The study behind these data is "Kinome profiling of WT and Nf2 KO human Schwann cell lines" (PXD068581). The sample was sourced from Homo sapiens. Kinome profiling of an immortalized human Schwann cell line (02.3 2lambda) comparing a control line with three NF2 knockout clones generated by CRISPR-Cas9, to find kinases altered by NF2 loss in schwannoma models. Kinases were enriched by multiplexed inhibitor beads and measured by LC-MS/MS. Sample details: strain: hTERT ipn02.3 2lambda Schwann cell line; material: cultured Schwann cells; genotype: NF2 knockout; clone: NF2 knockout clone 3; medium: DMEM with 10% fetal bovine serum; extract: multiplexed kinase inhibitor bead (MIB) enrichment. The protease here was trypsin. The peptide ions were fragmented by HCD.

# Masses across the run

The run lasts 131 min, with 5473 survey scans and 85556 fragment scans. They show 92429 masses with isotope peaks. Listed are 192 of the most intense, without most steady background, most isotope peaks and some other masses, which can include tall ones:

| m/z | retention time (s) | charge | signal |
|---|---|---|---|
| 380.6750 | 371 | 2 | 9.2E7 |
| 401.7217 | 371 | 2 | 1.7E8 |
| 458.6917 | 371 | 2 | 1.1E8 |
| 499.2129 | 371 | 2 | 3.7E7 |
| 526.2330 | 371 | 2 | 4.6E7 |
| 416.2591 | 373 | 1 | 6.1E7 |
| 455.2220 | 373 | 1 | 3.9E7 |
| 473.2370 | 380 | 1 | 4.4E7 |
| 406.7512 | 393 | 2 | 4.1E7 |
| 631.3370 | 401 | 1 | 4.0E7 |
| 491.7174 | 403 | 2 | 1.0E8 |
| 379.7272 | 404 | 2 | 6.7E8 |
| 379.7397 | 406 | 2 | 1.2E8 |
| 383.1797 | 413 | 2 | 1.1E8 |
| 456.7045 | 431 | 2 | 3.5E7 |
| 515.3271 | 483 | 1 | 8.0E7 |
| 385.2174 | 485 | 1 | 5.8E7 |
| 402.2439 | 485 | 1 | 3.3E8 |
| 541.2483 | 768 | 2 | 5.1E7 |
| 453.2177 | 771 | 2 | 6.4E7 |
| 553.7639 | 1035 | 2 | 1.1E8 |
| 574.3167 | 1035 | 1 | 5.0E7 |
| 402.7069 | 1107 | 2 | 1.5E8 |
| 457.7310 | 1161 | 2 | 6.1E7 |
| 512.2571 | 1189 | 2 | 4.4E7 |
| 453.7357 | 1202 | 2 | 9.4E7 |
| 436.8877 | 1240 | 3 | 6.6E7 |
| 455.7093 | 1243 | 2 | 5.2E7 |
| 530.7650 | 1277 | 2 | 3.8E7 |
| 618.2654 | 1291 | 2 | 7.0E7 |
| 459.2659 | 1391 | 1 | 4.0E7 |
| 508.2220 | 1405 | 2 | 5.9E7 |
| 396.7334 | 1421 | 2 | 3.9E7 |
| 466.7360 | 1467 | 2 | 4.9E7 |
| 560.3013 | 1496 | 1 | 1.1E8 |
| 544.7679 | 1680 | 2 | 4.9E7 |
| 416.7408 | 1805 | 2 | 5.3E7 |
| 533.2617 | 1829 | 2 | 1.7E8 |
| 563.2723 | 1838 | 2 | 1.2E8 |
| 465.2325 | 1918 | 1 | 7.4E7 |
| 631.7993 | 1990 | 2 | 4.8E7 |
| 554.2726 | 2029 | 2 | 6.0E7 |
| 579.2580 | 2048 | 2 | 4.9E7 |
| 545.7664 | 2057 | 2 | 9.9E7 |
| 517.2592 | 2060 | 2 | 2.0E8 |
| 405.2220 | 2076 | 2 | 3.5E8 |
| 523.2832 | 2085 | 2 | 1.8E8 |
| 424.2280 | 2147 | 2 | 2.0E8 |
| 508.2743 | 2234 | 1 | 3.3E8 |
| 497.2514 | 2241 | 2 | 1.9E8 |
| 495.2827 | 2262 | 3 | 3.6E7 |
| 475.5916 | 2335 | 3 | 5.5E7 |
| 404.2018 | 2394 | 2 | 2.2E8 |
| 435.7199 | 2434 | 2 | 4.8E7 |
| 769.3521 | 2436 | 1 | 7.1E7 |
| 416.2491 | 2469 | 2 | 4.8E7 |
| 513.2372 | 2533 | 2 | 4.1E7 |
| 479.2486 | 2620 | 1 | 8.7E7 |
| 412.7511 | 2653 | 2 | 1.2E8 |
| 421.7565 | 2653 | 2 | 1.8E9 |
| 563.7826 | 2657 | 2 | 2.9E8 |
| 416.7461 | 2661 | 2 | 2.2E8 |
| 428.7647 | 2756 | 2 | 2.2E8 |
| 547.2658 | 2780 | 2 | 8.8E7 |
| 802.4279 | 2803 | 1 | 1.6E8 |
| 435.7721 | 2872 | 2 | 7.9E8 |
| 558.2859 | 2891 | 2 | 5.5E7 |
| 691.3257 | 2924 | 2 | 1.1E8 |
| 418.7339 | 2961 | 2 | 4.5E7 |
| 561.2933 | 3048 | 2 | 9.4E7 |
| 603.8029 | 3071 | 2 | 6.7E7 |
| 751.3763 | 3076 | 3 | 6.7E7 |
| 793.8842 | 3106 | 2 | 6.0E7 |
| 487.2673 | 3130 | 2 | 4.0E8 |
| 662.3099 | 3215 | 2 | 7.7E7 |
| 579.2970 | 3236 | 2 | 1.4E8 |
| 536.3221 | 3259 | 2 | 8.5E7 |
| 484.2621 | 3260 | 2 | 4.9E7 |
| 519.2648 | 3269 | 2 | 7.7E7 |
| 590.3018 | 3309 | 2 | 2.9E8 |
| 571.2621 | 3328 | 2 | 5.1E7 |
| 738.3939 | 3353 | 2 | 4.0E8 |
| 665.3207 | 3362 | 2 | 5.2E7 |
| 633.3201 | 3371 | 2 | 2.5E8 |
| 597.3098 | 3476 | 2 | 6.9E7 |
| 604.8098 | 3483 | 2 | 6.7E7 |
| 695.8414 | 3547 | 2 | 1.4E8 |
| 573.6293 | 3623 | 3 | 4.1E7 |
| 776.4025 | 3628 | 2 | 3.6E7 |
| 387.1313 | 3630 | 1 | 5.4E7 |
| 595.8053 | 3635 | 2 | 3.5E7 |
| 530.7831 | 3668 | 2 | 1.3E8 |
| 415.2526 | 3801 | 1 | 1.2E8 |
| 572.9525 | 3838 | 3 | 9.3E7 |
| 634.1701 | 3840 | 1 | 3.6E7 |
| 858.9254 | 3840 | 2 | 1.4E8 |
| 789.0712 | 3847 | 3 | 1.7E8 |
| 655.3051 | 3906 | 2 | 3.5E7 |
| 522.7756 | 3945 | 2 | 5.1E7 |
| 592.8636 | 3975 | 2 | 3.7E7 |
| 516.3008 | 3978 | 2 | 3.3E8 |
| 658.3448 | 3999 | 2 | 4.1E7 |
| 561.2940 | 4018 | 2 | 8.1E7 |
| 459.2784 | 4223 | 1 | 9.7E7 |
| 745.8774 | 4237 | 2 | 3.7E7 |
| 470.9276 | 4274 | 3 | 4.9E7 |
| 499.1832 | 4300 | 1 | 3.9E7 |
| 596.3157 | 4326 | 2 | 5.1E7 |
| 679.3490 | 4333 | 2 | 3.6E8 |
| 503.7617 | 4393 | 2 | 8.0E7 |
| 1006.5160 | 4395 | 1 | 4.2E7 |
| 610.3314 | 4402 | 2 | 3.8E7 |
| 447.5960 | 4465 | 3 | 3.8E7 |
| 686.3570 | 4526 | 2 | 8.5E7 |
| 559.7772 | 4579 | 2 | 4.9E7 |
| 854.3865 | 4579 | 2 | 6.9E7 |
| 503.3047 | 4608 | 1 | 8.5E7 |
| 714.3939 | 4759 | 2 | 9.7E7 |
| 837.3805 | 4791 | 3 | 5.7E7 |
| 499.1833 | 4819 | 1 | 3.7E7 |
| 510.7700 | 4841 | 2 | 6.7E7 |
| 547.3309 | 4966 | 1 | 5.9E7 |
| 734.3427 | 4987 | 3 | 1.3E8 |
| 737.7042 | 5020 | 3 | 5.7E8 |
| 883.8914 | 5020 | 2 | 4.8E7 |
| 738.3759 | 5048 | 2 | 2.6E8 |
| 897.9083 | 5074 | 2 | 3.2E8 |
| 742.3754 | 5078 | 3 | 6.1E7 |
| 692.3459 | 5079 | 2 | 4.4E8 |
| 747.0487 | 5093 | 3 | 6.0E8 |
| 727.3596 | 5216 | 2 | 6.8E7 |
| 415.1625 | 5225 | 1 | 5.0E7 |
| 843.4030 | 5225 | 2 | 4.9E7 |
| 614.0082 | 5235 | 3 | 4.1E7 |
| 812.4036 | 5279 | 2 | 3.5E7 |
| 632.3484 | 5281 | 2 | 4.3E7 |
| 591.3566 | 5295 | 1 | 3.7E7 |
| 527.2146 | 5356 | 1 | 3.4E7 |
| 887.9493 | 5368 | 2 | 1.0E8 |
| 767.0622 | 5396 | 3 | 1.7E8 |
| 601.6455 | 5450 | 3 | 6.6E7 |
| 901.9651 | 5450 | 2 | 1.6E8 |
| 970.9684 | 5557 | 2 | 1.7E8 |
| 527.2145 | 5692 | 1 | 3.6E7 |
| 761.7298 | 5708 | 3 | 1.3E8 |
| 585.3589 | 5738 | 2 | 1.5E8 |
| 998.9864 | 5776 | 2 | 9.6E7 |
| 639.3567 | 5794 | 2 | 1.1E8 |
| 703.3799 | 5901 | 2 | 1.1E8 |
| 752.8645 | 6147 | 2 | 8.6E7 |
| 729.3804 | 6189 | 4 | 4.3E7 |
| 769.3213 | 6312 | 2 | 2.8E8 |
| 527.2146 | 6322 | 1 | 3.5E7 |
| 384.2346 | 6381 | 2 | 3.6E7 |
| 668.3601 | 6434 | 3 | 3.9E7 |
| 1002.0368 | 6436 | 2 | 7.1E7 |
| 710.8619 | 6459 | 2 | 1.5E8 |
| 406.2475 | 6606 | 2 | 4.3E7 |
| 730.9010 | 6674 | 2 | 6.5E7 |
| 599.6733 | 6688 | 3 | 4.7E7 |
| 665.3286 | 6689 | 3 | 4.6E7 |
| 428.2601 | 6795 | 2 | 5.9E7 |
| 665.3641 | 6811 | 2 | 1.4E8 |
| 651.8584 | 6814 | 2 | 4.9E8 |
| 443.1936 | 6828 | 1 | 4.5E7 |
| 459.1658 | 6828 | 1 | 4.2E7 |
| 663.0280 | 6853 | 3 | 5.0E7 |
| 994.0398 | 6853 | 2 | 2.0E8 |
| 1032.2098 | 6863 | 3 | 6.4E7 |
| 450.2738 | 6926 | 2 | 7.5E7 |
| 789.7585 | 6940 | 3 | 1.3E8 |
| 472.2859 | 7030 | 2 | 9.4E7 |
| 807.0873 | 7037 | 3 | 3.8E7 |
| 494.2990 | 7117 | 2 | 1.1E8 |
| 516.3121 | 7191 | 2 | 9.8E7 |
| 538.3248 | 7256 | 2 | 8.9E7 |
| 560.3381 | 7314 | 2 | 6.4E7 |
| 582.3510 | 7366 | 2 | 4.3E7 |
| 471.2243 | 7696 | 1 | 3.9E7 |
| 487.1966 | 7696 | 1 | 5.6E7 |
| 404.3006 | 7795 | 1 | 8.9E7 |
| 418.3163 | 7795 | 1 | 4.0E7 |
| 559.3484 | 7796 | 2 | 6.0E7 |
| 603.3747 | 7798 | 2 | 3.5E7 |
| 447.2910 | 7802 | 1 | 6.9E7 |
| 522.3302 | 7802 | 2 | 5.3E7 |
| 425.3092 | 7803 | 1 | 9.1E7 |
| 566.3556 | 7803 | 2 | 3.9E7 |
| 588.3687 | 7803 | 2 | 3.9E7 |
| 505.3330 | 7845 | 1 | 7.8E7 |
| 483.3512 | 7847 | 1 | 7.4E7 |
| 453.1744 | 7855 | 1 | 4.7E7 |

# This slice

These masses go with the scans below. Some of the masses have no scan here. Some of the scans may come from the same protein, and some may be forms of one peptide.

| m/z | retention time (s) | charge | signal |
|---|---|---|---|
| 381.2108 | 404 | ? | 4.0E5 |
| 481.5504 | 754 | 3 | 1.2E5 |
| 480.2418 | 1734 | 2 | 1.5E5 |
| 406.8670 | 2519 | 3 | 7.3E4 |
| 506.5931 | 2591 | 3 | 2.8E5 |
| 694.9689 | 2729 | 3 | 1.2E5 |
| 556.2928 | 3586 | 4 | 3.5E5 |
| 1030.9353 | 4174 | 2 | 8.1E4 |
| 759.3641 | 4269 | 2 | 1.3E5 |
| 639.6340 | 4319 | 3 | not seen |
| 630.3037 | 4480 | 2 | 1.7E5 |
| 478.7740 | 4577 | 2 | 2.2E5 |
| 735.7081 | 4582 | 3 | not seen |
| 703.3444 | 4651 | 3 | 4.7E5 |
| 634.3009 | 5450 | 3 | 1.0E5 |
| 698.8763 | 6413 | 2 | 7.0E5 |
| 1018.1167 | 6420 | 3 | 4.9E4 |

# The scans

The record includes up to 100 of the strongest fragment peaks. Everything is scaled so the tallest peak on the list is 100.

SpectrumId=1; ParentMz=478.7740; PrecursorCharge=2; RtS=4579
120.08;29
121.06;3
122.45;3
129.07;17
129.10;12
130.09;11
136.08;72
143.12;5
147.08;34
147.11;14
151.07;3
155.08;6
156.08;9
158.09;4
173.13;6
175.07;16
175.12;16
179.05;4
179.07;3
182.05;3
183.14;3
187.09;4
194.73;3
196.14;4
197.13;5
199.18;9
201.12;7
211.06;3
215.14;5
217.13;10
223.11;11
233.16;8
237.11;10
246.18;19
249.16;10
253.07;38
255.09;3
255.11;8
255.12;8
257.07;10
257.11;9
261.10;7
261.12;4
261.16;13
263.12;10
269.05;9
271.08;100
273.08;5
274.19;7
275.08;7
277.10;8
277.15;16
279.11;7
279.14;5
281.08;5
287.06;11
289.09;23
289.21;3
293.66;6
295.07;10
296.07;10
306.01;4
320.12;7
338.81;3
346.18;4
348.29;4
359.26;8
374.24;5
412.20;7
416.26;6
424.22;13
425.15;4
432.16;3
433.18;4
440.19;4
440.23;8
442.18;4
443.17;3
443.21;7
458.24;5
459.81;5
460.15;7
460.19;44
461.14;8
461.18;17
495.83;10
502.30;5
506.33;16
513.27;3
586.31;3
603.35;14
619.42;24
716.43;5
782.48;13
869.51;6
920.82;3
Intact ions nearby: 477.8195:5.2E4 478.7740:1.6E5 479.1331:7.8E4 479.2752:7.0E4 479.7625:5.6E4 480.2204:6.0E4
Peptide candidates:
#1 SSYLFIVK 0.99
Source protein: Sodium-coupled neutral amino acid symporter 2 (SLC38A2, Q96QD8)
Ion assignments:
  147.11 y_1
  246.18 y_2
  359.26 y_3
  506.33 y_4
  619.42 y_5
  782.48 y_6
  869.51 y_7
  175.07 b_2
  129.10 y_1-H2O
  130.09 y_1-NH3
  320.12 b_3-H2O
  147.08 a_2
  374.24 internal-LFI
  424.22 internal-YLF
  120.08 Imm-F
  136.08 Imm-Y

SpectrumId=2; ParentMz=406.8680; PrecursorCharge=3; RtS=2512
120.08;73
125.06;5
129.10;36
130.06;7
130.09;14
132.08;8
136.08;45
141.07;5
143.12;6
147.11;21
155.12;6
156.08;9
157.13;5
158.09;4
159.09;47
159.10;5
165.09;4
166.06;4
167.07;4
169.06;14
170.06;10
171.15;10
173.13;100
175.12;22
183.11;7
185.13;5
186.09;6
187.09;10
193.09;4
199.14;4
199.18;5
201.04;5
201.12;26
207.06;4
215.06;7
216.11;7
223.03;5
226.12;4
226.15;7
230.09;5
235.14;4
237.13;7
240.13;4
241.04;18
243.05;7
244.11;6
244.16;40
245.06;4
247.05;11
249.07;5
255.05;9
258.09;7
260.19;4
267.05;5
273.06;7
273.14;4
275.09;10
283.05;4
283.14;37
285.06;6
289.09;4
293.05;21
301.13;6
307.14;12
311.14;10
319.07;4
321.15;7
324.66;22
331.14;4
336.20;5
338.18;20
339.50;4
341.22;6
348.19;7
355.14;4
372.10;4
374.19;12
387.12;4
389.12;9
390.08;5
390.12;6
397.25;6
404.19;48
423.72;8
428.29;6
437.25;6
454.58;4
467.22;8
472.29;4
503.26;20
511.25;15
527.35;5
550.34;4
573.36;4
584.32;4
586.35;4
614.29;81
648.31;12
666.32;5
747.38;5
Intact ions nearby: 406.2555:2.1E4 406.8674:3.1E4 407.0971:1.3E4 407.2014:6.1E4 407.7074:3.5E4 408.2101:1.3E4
Peptide candidates:
#1 EGWVVHYSNK 0.99
Source protein: Serine/threonine-protein kinase D2 (PRKD2, Q9BZL6)
Ion assignments:
  147.11 y_1
  348.19 y_3
  511.25 y_4
  648.31 y_5
  324.66 y_5++
  747.38 y_6
  374.19 y_6++
  423.72 y_7++
  129.10 y_1-H2O
  130.09 y_1-NH3
  169.06 b_2-H2O
  355.14 b_3-H2O
  136.08 Imm-Y
  159.09 Imm-W

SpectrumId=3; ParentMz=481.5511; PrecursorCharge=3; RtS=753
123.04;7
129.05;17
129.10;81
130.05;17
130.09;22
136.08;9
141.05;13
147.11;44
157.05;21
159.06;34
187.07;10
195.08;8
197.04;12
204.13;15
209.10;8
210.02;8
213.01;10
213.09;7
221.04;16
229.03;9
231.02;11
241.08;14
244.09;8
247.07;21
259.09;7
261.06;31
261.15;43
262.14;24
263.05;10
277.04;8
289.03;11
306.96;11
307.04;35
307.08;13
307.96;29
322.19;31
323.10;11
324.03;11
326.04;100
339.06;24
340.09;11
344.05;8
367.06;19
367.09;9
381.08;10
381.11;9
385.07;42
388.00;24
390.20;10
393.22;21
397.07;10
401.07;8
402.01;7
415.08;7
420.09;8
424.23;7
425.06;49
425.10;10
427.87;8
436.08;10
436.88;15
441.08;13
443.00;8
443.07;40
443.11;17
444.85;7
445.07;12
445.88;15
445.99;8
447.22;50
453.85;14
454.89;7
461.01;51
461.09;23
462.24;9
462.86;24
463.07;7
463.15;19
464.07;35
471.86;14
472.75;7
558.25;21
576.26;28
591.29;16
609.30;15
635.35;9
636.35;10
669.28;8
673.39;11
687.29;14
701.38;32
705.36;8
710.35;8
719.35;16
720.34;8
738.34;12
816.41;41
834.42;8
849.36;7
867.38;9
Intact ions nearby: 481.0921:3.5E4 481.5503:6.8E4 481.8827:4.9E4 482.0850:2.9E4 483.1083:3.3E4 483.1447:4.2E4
Peptide candidates:
#1 ALHASEEEEGEGGK 0.99
Source protein: Serine/threonine-protein kinase D2 (PRKD2, Q9BZL6)
Ion assignments:
  147.11 y_1
  204.13 y_2
  261.15 y_3
  390.20 y_4
  447.22 y_5
  576.26 y_6
  322.19 b_3
  393.22 b_4
  609.30 b_6
  738.34 b_7
  867.38 b_8
  129.10 y_1-H2O
  130.09 y_1-NH3
  558.25 y_6-H2O
  687.29 y_7-H2O
  462.24 b_5-H2O
  591.29 b_6-H2O
  710.35 a_7
  244.09 internal-GEG

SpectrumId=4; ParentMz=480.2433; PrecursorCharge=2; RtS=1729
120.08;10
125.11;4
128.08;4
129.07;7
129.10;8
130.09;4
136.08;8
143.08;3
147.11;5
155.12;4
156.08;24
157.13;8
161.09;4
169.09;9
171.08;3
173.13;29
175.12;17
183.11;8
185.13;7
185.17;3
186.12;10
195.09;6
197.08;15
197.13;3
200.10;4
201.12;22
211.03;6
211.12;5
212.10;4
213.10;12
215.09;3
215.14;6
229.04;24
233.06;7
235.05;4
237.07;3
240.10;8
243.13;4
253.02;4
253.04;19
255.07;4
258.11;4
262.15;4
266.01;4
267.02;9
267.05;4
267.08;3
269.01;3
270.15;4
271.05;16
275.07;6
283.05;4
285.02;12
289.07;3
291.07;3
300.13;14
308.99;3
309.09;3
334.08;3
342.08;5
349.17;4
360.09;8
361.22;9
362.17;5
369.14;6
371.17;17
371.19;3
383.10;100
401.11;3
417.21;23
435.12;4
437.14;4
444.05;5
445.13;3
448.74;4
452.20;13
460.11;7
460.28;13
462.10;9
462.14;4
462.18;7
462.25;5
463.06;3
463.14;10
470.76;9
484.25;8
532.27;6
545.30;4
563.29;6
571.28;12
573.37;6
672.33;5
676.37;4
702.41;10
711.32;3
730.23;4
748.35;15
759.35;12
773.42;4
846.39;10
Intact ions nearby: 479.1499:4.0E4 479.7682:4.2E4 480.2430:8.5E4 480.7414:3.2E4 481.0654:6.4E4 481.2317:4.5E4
Peptide candidates:
#1 LSSTSLASGH 0.99
Source protein: Serine/threonine-protein kinase D2 (PRKD2, Q9BZL6)
Ion assignments:
  156.08 y_1
  213.10 y_2
  300.13 y_3
  371.17 y_4
  484.25 y_5
  571.28 y_6
  672.33 y_7
  846.39 y_9
  201.12 b_2
  195.09 y_2-H2O
  183.11 b_2-H2O
  270.15 b_3-H2O
  371.19 b_4-H2O
  173.13 a_2

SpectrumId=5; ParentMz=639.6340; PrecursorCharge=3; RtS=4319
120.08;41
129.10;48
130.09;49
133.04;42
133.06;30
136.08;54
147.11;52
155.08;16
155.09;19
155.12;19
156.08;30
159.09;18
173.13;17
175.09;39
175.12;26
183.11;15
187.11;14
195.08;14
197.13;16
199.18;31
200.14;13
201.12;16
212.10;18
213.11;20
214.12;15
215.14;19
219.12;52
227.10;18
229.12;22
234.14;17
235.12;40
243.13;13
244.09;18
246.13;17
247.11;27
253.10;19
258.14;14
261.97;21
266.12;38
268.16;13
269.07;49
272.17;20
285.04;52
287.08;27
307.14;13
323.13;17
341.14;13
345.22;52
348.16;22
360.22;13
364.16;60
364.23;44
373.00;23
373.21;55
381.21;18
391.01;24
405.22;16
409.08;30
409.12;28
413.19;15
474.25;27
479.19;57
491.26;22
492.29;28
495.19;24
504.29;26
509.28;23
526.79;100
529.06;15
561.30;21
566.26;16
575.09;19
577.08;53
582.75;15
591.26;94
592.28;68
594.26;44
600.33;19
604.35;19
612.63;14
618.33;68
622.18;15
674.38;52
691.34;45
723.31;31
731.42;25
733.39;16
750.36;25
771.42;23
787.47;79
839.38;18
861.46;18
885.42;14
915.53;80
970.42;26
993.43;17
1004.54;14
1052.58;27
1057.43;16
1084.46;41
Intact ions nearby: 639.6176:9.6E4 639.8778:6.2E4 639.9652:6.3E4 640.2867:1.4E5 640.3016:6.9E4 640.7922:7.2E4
Peptide candidates:
#1 HPGIVNLEC(cam)M(ox)FETPEK 0.99
Source protein: Serine/threonine-protein kinase D2 (PRKD2, Q9BZL6)
Ion assignments:
  147.11 y_1
  373.21 y_3
  187.11 y_3++
  474.25 y_4
  750.36 y_6
  1057.43 y_8
  235.12 b_2
  405.22 b_4
  504.29 b_5
  618.33 b_6
  731.42 b_7
  129.10 y_1-H2O
  130.09 y_1-NH3
  258.14 y_2-H2O
  229.12 y_4-NH3++
  993.43 y_8-CH4SO
  600.33 b_6-H2O
  120.08 Imm-F
  133.04 Imm-C(cam)
Apparently also in the isolation window: LIHQLLTDIGR [z=2] - y_1 175.12, y_3 345.22, b_3 364.23, b_4 492.29, y_5 561.30, y_6 674.38, y_7 787.47, y_8 915.53, y_9 1052.58

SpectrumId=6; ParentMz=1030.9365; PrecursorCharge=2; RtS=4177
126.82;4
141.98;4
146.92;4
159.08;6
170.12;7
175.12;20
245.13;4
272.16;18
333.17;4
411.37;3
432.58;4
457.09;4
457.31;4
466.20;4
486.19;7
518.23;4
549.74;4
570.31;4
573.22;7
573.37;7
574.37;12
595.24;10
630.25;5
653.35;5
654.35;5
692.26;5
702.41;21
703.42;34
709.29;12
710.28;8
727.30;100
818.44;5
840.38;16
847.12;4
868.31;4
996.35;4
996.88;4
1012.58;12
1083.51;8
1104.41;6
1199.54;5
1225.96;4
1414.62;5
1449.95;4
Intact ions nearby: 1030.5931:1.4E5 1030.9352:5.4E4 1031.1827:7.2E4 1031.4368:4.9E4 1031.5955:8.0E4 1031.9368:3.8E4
Peptide candidates:
#1 SALMDESEDSGVIPGSHSEN 0.99
Source protein: Serine/threonine-protein kinase D2 (PRKD2, Q9BZL6)
Ion assignments:
  486.19 y_4
  573.22 y_5
  630.25 y_6
  727.30 y_7
  840.38 y_8
  1083.51 y_11
  1414.62 y_14
  159.08 b_2
  272.16 b_3
  518.23 b_5
  709.29 y_7-H2O
  710.28 y_7-NH3
  1104.41 b_11-H2O
  245.13 internal-LM
  466.20 internal-PGSHS
  595.24 internal-PGSHSE

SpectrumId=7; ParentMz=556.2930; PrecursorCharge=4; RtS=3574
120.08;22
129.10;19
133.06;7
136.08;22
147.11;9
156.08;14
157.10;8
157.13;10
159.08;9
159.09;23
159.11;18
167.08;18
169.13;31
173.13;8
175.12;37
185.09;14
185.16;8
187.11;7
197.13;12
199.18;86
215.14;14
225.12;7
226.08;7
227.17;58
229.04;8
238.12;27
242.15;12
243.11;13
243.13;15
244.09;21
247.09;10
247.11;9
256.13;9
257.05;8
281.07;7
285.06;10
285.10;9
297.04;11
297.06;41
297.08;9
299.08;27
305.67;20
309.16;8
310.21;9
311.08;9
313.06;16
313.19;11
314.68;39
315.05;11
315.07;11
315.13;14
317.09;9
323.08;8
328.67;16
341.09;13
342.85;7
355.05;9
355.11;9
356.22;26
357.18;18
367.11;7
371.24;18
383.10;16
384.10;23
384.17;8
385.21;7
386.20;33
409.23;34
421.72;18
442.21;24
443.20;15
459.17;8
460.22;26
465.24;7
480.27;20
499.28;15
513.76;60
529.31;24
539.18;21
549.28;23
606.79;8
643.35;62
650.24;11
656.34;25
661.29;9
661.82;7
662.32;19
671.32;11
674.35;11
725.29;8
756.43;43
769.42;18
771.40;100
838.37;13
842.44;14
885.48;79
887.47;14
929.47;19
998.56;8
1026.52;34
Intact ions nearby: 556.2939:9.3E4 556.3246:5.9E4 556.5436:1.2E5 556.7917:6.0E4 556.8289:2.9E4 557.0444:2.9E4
Peptide candidates:
#1 QALM(ox)PVILQDAPSAPGHAPHR 0.95
Source protein: Serine/threonine-protein kinase D2 (PRKD2, Q9BZL6)
Ion assignments:
  175.12 y_1
  409.23 y_3
  480.27 y_4
  309.16 y_5++
  674.35 y_6
  771.40 y_7
  386.20 y_7++
  842.44 y_8
  421.72 y_8++
  929.47 y_9
  465.24 y_9++
  1026.52 y_10
  513.76 y_10++
  342.85 y_10+++
  549.28 y_11++
  606.79 y_12++
  313.19 b_3
  460.22 b_4
  656.34 b_6
  769.42 b_7
  661.82 y_13-H2O++
  662.32 y_13-NH3++
  442.21 b_4-H2O
  443.20 b_4-NH3
  238.12 internal-APS-H2O
  256.13 internal-APS
  310.21 internal-PVI
  315.13 internal-QDA
  357.18 internal-LQD

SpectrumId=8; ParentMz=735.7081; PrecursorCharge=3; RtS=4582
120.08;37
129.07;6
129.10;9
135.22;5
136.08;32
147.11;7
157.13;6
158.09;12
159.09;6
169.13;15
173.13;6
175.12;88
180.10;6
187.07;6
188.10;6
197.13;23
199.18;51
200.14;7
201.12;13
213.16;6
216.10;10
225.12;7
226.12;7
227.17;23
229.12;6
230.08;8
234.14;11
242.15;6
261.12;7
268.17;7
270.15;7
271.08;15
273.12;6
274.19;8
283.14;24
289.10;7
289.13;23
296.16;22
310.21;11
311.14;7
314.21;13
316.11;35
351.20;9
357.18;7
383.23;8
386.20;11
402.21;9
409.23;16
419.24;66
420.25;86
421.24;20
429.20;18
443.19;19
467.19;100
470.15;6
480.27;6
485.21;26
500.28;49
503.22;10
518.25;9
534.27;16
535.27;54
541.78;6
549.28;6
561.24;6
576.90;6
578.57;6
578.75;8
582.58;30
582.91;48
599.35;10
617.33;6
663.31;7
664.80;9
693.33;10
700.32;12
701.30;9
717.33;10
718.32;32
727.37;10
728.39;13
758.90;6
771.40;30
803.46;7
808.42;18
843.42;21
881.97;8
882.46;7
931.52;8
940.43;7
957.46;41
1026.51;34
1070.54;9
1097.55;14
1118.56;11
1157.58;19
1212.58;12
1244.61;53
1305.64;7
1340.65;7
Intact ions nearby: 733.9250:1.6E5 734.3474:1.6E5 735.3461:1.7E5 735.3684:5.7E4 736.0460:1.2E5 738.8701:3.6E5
Relative to scan 7, the neutral mass is about 17.04 Da lighter. The peaks in common include scan 7's y_1, y_3, y_4, y_7, y_7++, y_10 and y_11++.
Peptide candidates:
#1 (pyro)-QALM(ox)PVILQDAPSAPGHAPHR 0.99
Source protein: Serine/threonine-protein kinase D2 (PRKD2, Q9BZL6)
Ion assignments:
  175.12 y_1
  409.23 y_3
  480.27 y_4
  617.33 y_5
  771.40 y_7
  386.20 y_7++
  1026.51 y_10
  1097.55 y_11
  549.28 y_11++
  1212.58 y_12
  1340.65 y_13
  727.37 y_14++
  881.97 y_17++
  296.16 b_3
  443.19 b_4
  158.09 y_1-NH3
  268.17 a_3

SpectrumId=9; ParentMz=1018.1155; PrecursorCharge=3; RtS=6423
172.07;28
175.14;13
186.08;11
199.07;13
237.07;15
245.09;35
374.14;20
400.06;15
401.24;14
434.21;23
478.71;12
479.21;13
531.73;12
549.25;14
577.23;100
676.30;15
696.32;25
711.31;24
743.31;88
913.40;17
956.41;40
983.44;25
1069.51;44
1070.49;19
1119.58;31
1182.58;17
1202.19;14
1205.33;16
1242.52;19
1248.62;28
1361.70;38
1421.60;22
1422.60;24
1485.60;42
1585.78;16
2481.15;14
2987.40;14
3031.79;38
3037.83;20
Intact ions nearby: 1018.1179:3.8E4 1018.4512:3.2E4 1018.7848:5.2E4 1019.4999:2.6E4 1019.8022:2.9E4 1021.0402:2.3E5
Peptide candidates:
#1 VPNDC(cam)LGEALINGDVPM(ox)EEATDFSEADK 0.90
Source protein: Serine/threonine-protein kinase D2 (PRKD2, Q9BZL6)
Ion assignments:
  549.25 y_5
  696.32 y_6
  983.44 y_9
  1485.60 y_13
  743.31 y_13++
  956.41 b_9
  1069.51 b_10
  1182.58 b_11
  1421.60 y_13-CH4SO
  711.31 y_13-CH4SO++
  374.14 internal-PM(ox)E
  1422.60 y_13-CH4SO isotope

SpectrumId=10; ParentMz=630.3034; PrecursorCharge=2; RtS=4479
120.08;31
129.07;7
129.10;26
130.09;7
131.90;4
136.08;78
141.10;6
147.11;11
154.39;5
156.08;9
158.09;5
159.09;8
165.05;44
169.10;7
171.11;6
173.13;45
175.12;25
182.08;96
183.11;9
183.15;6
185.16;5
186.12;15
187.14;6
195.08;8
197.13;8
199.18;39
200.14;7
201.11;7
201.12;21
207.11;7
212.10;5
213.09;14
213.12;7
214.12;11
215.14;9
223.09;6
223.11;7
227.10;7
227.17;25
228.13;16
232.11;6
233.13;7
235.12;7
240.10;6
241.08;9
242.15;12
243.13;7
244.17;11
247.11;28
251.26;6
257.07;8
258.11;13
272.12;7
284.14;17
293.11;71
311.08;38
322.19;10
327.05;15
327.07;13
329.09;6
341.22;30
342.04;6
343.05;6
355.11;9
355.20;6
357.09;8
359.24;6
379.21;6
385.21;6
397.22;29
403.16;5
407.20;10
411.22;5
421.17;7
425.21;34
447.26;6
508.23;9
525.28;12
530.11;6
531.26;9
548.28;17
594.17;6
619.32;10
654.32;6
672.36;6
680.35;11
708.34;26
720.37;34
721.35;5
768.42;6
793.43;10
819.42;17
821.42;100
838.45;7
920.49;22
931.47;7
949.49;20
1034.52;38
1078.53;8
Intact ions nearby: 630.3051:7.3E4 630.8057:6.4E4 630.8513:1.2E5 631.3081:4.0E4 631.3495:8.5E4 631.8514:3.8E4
Peptide candidates:
#1 SLSHPWLQEY 0.99
Source protein: Serine/threonine-protein kinase D2 (PRKD2, Q9BZL6)
Ion assignments:
  182.08 y_1
  201.12 b_2
  425.21 b_4
  708.34 b_6
  411.22 b_7++
  949.49 b_8
  1078.53 b_9
  293.11 y_2-H2O
  421.17 y_3-H2O
  183.11 b_2-H2O
  407.20 b_4-H2O
  931.47 b_8-H2O
  531.26 b_9-NH3++
  173.13 a_2
  397.22 a_4
  680.35 a_6
  508.23 internal-SHPW
  525.28 internal-PWLQ
  654.32 internal-PWLQE
  136.08 Imm-Y
  159.09 Imm-W

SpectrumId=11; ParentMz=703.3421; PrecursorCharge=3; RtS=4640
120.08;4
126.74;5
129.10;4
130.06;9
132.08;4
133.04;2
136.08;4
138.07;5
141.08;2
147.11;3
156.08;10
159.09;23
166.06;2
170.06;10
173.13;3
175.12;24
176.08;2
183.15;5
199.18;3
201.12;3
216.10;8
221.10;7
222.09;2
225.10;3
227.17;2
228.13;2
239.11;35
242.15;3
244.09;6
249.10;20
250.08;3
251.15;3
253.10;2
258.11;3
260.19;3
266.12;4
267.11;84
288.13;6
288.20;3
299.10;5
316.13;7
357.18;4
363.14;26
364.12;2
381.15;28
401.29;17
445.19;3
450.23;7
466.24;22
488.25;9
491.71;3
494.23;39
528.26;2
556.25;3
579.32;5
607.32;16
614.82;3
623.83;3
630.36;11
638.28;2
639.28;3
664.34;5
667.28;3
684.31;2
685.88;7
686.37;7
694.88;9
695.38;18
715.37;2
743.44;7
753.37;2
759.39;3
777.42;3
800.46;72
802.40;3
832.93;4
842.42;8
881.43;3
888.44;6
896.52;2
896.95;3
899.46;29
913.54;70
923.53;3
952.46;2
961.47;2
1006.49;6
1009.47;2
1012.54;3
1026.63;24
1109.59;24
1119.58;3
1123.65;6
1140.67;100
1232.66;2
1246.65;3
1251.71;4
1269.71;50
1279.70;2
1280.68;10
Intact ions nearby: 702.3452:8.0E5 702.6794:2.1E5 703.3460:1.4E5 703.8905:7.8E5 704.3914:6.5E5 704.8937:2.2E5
Peptide candidates:
#1 WEQFAAEHPLPGSGLPTDR 0.98
Source protein: Serine/threonine-protein kinase D2 (PRKD2, Q9BZL6)
Ion assignments:
  175.12 y_1
  488.25 y_4
  802.40 y_8
  899.46 y_9
  450.23 y_9++
  1012.54 y_10
  1109.59 y_11
  1246.65 y_12
  623.83 y_12++
  759.39 y_15++
  832.93 y_16++
  896.95 y_17++
  961.47 y_18++
  316.13 b_2
  614.82 y_12-H2O++
  888.44 y_17-NH3++
  952.46 y_18-H2O++
  491.71 b_8-NH3++
  288.13 a_2
  120.08 Imm-F
  159.09 Imm-W
Apparently also in the isolation window: HENIIGINDIIR [z=2] - b_2 267.11, y_2 288.20, b_3 381.15, y_3 401.29, b_4 494.23, b_5 607.32, y_5 630.36, b_6 664.34, y_6 743.44, b_7 777.42, y_7 800.46, y_8 913.54, b_9 1006.49, y_9 1026.63, b_10 1119.58, y_10 1140.67, b_11 1232.66, y_11 1269.71

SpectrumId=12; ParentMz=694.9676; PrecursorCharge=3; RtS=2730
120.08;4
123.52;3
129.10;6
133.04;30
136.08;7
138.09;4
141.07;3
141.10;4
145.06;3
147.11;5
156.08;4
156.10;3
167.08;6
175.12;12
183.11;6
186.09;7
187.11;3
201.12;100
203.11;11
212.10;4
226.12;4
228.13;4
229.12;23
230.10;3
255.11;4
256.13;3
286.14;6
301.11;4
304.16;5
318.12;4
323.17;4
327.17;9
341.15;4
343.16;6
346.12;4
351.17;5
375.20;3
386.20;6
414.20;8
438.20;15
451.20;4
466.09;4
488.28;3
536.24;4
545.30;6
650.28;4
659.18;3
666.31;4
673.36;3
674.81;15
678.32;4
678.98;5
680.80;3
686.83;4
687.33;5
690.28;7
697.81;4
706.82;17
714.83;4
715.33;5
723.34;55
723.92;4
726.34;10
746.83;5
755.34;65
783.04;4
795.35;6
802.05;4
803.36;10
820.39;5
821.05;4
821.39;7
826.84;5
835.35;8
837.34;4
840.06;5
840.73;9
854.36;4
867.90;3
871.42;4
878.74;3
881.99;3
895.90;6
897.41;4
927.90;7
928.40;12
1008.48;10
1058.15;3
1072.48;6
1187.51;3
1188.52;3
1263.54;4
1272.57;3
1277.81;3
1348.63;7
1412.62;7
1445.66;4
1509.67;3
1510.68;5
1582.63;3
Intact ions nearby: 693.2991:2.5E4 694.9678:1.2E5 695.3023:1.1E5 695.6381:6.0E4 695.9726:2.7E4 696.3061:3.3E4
Peptide candidates:
#1 DLGGAC(cam)PPQDHDM(ox)QGLAER 0.99
Source protein: Serine/threonine-protein kinase D2 (PRKD2, Q9BZL6)
Ion assignments:
  175.12 y_1
  304.16 y_2
  375.20 y_3
  488.28 y_4
  545.30 y_5
  673.36 y_6
  820.39 y_7
  1072.48 y_9
  1187.51 y_10
  1412.62 y_12
  706.82 y_12++
  1509.67 y_13
  755.34 y_13++
  835.35 y_14++
  927.90 y_17++
  229.12 b_2
  286.14 b_3
  343.16 b_4
  414.20 b_5
  871.42 y_8-CH4SO
  1008.48 y_9-CH4SO
  1348.63 y_12-CH4SO
  674.81 y_12-CH4SO++
  697.81 y_12-H2O++
  723.34 y_13-CH4SO++
  746.83 y_13-NH3++
  803.36 y_14-CH4SO++
  826.84 y_14-NH3++
  895.90 y_17-CH4SO++
  201.12 a_2
  386.20 a_5
  186.09 internal-GGA
  228.13 internal-LGG
  323.17 internal-PPQ
  341.15 internal-PQD
  346.12 internal-GGAC(cam)
  438.20 internal-PPQD
  690.28 internal-PPQDHD
  133.04 Imm-C(cam)
  928.40 y_17++ isotope
  1188.52 y_10 isotope
  1510.68 y_13 isotope

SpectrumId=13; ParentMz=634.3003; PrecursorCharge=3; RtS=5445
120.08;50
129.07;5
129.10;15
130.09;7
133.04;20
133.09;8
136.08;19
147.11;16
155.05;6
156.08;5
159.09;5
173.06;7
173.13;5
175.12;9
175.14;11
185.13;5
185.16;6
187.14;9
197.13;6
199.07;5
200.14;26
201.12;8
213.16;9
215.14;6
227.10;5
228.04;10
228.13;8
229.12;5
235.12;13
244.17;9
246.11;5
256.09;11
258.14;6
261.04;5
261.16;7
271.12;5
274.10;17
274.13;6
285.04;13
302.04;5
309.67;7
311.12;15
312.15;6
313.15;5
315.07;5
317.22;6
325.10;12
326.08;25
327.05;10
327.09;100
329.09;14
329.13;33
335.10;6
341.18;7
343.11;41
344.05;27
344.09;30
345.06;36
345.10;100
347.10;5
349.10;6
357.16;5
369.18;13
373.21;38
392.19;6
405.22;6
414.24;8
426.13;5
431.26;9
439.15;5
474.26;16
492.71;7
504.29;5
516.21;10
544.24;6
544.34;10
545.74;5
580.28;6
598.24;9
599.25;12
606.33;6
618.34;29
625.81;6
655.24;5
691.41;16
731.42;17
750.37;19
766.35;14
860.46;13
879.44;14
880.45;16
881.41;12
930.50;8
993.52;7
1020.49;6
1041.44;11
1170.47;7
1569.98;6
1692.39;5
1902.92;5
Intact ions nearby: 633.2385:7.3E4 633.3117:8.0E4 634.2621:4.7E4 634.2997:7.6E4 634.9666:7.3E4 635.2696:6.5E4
Relative to scan 5, the neutral mass is about 16.00 Da lighter. Recurring here: scan 5's b_4, b_5, b_6, b_7, y_1, y_3, y_4 and y_6. Moved by the same mass: scan 5's y_8 to 1041.44.
Peptide candidates:
#1 HPGIVNLEC(cam)MFETPEK 0.99
Source protein: Serine/threonine-protein kinase D2 (PRKD2, Q9BZL6)
Ion assignments:
  147.11 y_1
  373.21 y_3
  474.26 y_4
  750.37 y_6
  881.41 y_7
  1041.44 y_8
  1170.47 y_9
  235.12 b_2
  405.22 b_4
  504.29 b_5
  618.34 b_6
  309.67 b_6++
  731.42 b_7
  860.46 b_8
  1020.49 b_9
  129.10 y_1-H2O
  130.09 y_1-NH3
  258.14 y_2-H2O
  229.12 y_4-NH3++
  274.13 b_3-H2O
  439.15 internal-C(cam)MF
  120.08 Imm-F
  133.04 Imm-C(cam)
Apparently also in the isolation window: DGTILC(cam)TLMNK [z=2] - b_2 173.06, y_2 261.16, b_3 274.10, y_3 392.19, y_5 606.33, y_6 766.35, y_7 879.44

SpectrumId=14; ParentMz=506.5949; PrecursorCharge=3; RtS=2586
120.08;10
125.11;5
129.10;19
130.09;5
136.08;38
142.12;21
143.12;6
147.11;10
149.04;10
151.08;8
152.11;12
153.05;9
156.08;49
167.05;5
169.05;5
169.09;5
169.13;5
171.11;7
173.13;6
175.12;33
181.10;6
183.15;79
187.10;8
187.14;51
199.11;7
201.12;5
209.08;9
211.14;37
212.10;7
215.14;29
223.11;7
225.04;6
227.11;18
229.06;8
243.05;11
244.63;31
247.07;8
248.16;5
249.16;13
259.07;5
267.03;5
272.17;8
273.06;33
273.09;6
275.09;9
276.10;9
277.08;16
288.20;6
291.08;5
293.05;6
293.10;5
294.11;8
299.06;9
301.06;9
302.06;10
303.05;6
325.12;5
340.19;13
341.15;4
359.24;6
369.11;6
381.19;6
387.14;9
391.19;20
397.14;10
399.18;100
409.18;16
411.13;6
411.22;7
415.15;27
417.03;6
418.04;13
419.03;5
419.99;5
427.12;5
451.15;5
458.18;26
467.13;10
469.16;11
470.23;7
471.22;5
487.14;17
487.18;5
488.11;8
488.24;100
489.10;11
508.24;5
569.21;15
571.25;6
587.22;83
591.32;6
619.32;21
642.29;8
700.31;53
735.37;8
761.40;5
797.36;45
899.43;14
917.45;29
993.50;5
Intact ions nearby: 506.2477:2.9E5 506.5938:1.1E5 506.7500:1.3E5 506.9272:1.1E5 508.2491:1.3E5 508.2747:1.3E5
Peptide candidates:
#1 AAEHPLPGSGLPTDR 0.90
Source protein: Serine/threonine-protein kinase D2 (PRKD2, Q9BZL6)
Ion assignments:
  175.12 y_1
  391.19 y_3
  488.24 y_4
  244.63 y_4++
  409.18 b_4
  619.32 b_6
  917.45 b_10
  187.10 y_3-H2O++
  470.23 y_4-H2O
  471.22 y_4-NH3
  899.43 b_10-H2O
  381.19 a_4
  591.32 a_6

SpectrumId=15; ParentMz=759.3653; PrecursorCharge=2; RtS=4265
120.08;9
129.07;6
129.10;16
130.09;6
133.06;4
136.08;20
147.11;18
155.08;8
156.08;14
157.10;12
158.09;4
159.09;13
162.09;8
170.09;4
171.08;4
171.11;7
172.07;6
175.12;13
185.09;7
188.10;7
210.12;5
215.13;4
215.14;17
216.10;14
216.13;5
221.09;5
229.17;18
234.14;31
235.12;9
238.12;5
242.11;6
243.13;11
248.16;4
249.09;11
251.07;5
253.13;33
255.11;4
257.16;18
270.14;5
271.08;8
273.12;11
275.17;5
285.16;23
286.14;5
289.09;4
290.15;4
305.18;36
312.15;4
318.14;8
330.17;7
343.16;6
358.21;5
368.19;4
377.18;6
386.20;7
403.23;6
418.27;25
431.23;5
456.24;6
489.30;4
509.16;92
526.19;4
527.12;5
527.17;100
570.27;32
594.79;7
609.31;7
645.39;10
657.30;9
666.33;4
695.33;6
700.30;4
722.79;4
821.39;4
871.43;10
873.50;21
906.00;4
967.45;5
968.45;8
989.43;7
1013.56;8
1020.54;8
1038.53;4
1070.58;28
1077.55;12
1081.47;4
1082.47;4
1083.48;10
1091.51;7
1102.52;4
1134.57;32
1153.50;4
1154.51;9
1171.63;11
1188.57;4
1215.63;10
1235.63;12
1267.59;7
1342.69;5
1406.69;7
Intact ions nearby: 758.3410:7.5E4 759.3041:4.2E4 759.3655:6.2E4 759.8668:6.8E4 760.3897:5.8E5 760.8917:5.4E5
Peptide candidates:
#1 IESPGYLTSPGYPH 0.99
Source protein: Neuropilin-1 (NRP1, O14786)
Ion assignments:
  156.08 y_1
  253.13 y_2
  570.27 y_5
  657.30 y_6
  871.43 y_8
  1091.51 y_10
  1188.57 y_11
  594.79 y_11++
  243.13 b_2
  330.17 b_3
  235.12 y_2-H2O
  312.15 b_3-H2O
  215.14 a_2
  136.08 Imm-Y

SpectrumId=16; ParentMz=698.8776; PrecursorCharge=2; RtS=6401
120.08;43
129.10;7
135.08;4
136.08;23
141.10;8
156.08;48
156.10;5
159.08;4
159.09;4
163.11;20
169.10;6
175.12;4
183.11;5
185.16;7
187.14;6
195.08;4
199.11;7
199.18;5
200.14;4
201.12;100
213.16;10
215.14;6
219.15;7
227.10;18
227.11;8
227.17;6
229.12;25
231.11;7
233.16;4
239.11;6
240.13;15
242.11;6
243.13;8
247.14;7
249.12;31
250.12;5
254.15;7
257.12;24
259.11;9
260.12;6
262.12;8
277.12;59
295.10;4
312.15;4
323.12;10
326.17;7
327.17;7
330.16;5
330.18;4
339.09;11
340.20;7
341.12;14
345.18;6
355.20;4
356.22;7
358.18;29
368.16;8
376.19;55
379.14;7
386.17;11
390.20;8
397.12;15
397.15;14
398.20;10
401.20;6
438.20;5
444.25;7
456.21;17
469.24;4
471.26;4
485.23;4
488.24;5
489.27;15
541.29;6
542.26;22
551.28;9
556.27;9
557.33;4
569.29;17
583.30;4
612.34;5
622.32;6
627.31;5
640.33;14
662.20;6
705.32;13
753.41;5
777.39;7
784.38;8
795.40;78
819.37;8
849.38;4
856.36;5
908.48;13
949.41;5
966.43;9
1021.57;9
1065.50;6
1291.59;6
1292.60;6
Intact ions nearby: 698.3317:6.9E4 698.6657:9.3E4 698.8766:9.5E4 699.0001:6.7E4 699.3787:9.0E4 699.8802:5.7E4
Peptide candidates:
#1 EFVLLPAASELAH 0.99
Source protein: Serine/threonine-protein kinase D2 (PRKD2, Q9BZL6)
Ion assignments:
  156.08 y_1
  227.11 y_2
  340.20 y_3
  469.24 y_4
  556.27 y_5
  627.31 y_6
  795.40 y_8
  398.20 y_8++
  908.48 y_9
  1021.57 y_10
  277.12 b_2
  376.19 b_3
  489.27 b_4
  777.39 y_8-H2O
  259.11 b_2-H2O
  358.18 b_3-H2O
  471.26 b_4-H2O
  249.12 a_2
  240.13 internal-PAA
  312.15 internal-SEL-H2O
  327.17 internal-PAAS
  330.16 internal-SEL
  401.20 internal-ASEL
  456.21 internal-PAASE
  569.29 internal-PAASEL
  120.08 Imm-F

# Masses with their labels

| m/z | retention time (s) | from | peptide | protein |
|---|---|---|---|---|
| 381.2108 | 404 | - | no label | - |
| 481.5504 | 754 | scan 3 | ALHASEEEEGEGGK | PRKD2 |
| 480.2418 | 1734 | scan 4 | LSSTSLASGH | PRKD2 |
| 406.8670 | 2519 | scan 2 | EGWVVHYSNK | PRKD2 |
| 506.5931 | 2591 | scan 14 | AAEHPLPGSGLPTDR | PRKD2 |
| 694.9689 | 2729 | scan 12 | DLGGAC(cam)PPQDHDM(ox)QGLAER | PRKD2 |
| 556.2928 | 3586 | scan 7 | QALM(ox)PVILQDAPSAPGHAPHR | PRKD2 |
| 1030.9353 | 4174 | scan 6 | SALMDESEDSGVIPGSHSEN | PRKD2 |
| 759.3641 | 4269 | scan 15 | IESPGYLTSPGYPH | NRP1 |
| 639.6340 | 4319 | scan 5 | HPGIVNLEC(cam)M(ox)FETPEK | PRKD2 |
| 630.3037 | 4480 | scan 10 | SLSHPWLQEY | PRKD2 |
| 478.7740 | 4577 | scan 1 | SSYLFIVK | SLC38A2 |
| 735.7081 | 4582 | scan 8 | (pyro)-QALM(ox)PVILQDAPSAPGHAPHR | PRKD2 |
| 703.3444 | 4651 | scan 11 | WEQFAAEHPLPGSGLPTDR | PRKD2 |
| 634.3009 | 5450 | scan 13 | HPGIVNLEC(cam)MFETPEK | PRKD2 |
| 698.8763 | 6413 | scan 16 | EFVLLPAASELAH | PRKD2 |
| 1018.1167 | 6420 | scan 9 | VPNDC(cam)LGEALINGDVPM(ox)EEATDFSEADK | PRKD2 |

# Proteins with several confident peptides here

- Scans 2, 3, 4, 5, 6, 7, 8, 9, 10, 11, 12, 13, 14 and 16: 12 peptides of Serine/threonine-protein kinase D2 (PRKD2, Q9BZL6). These scans cover residues 56-68, 196-205, 310-371, 401-410, 506-526, 607-622, 801-810 and 837-874 of its 878 residues.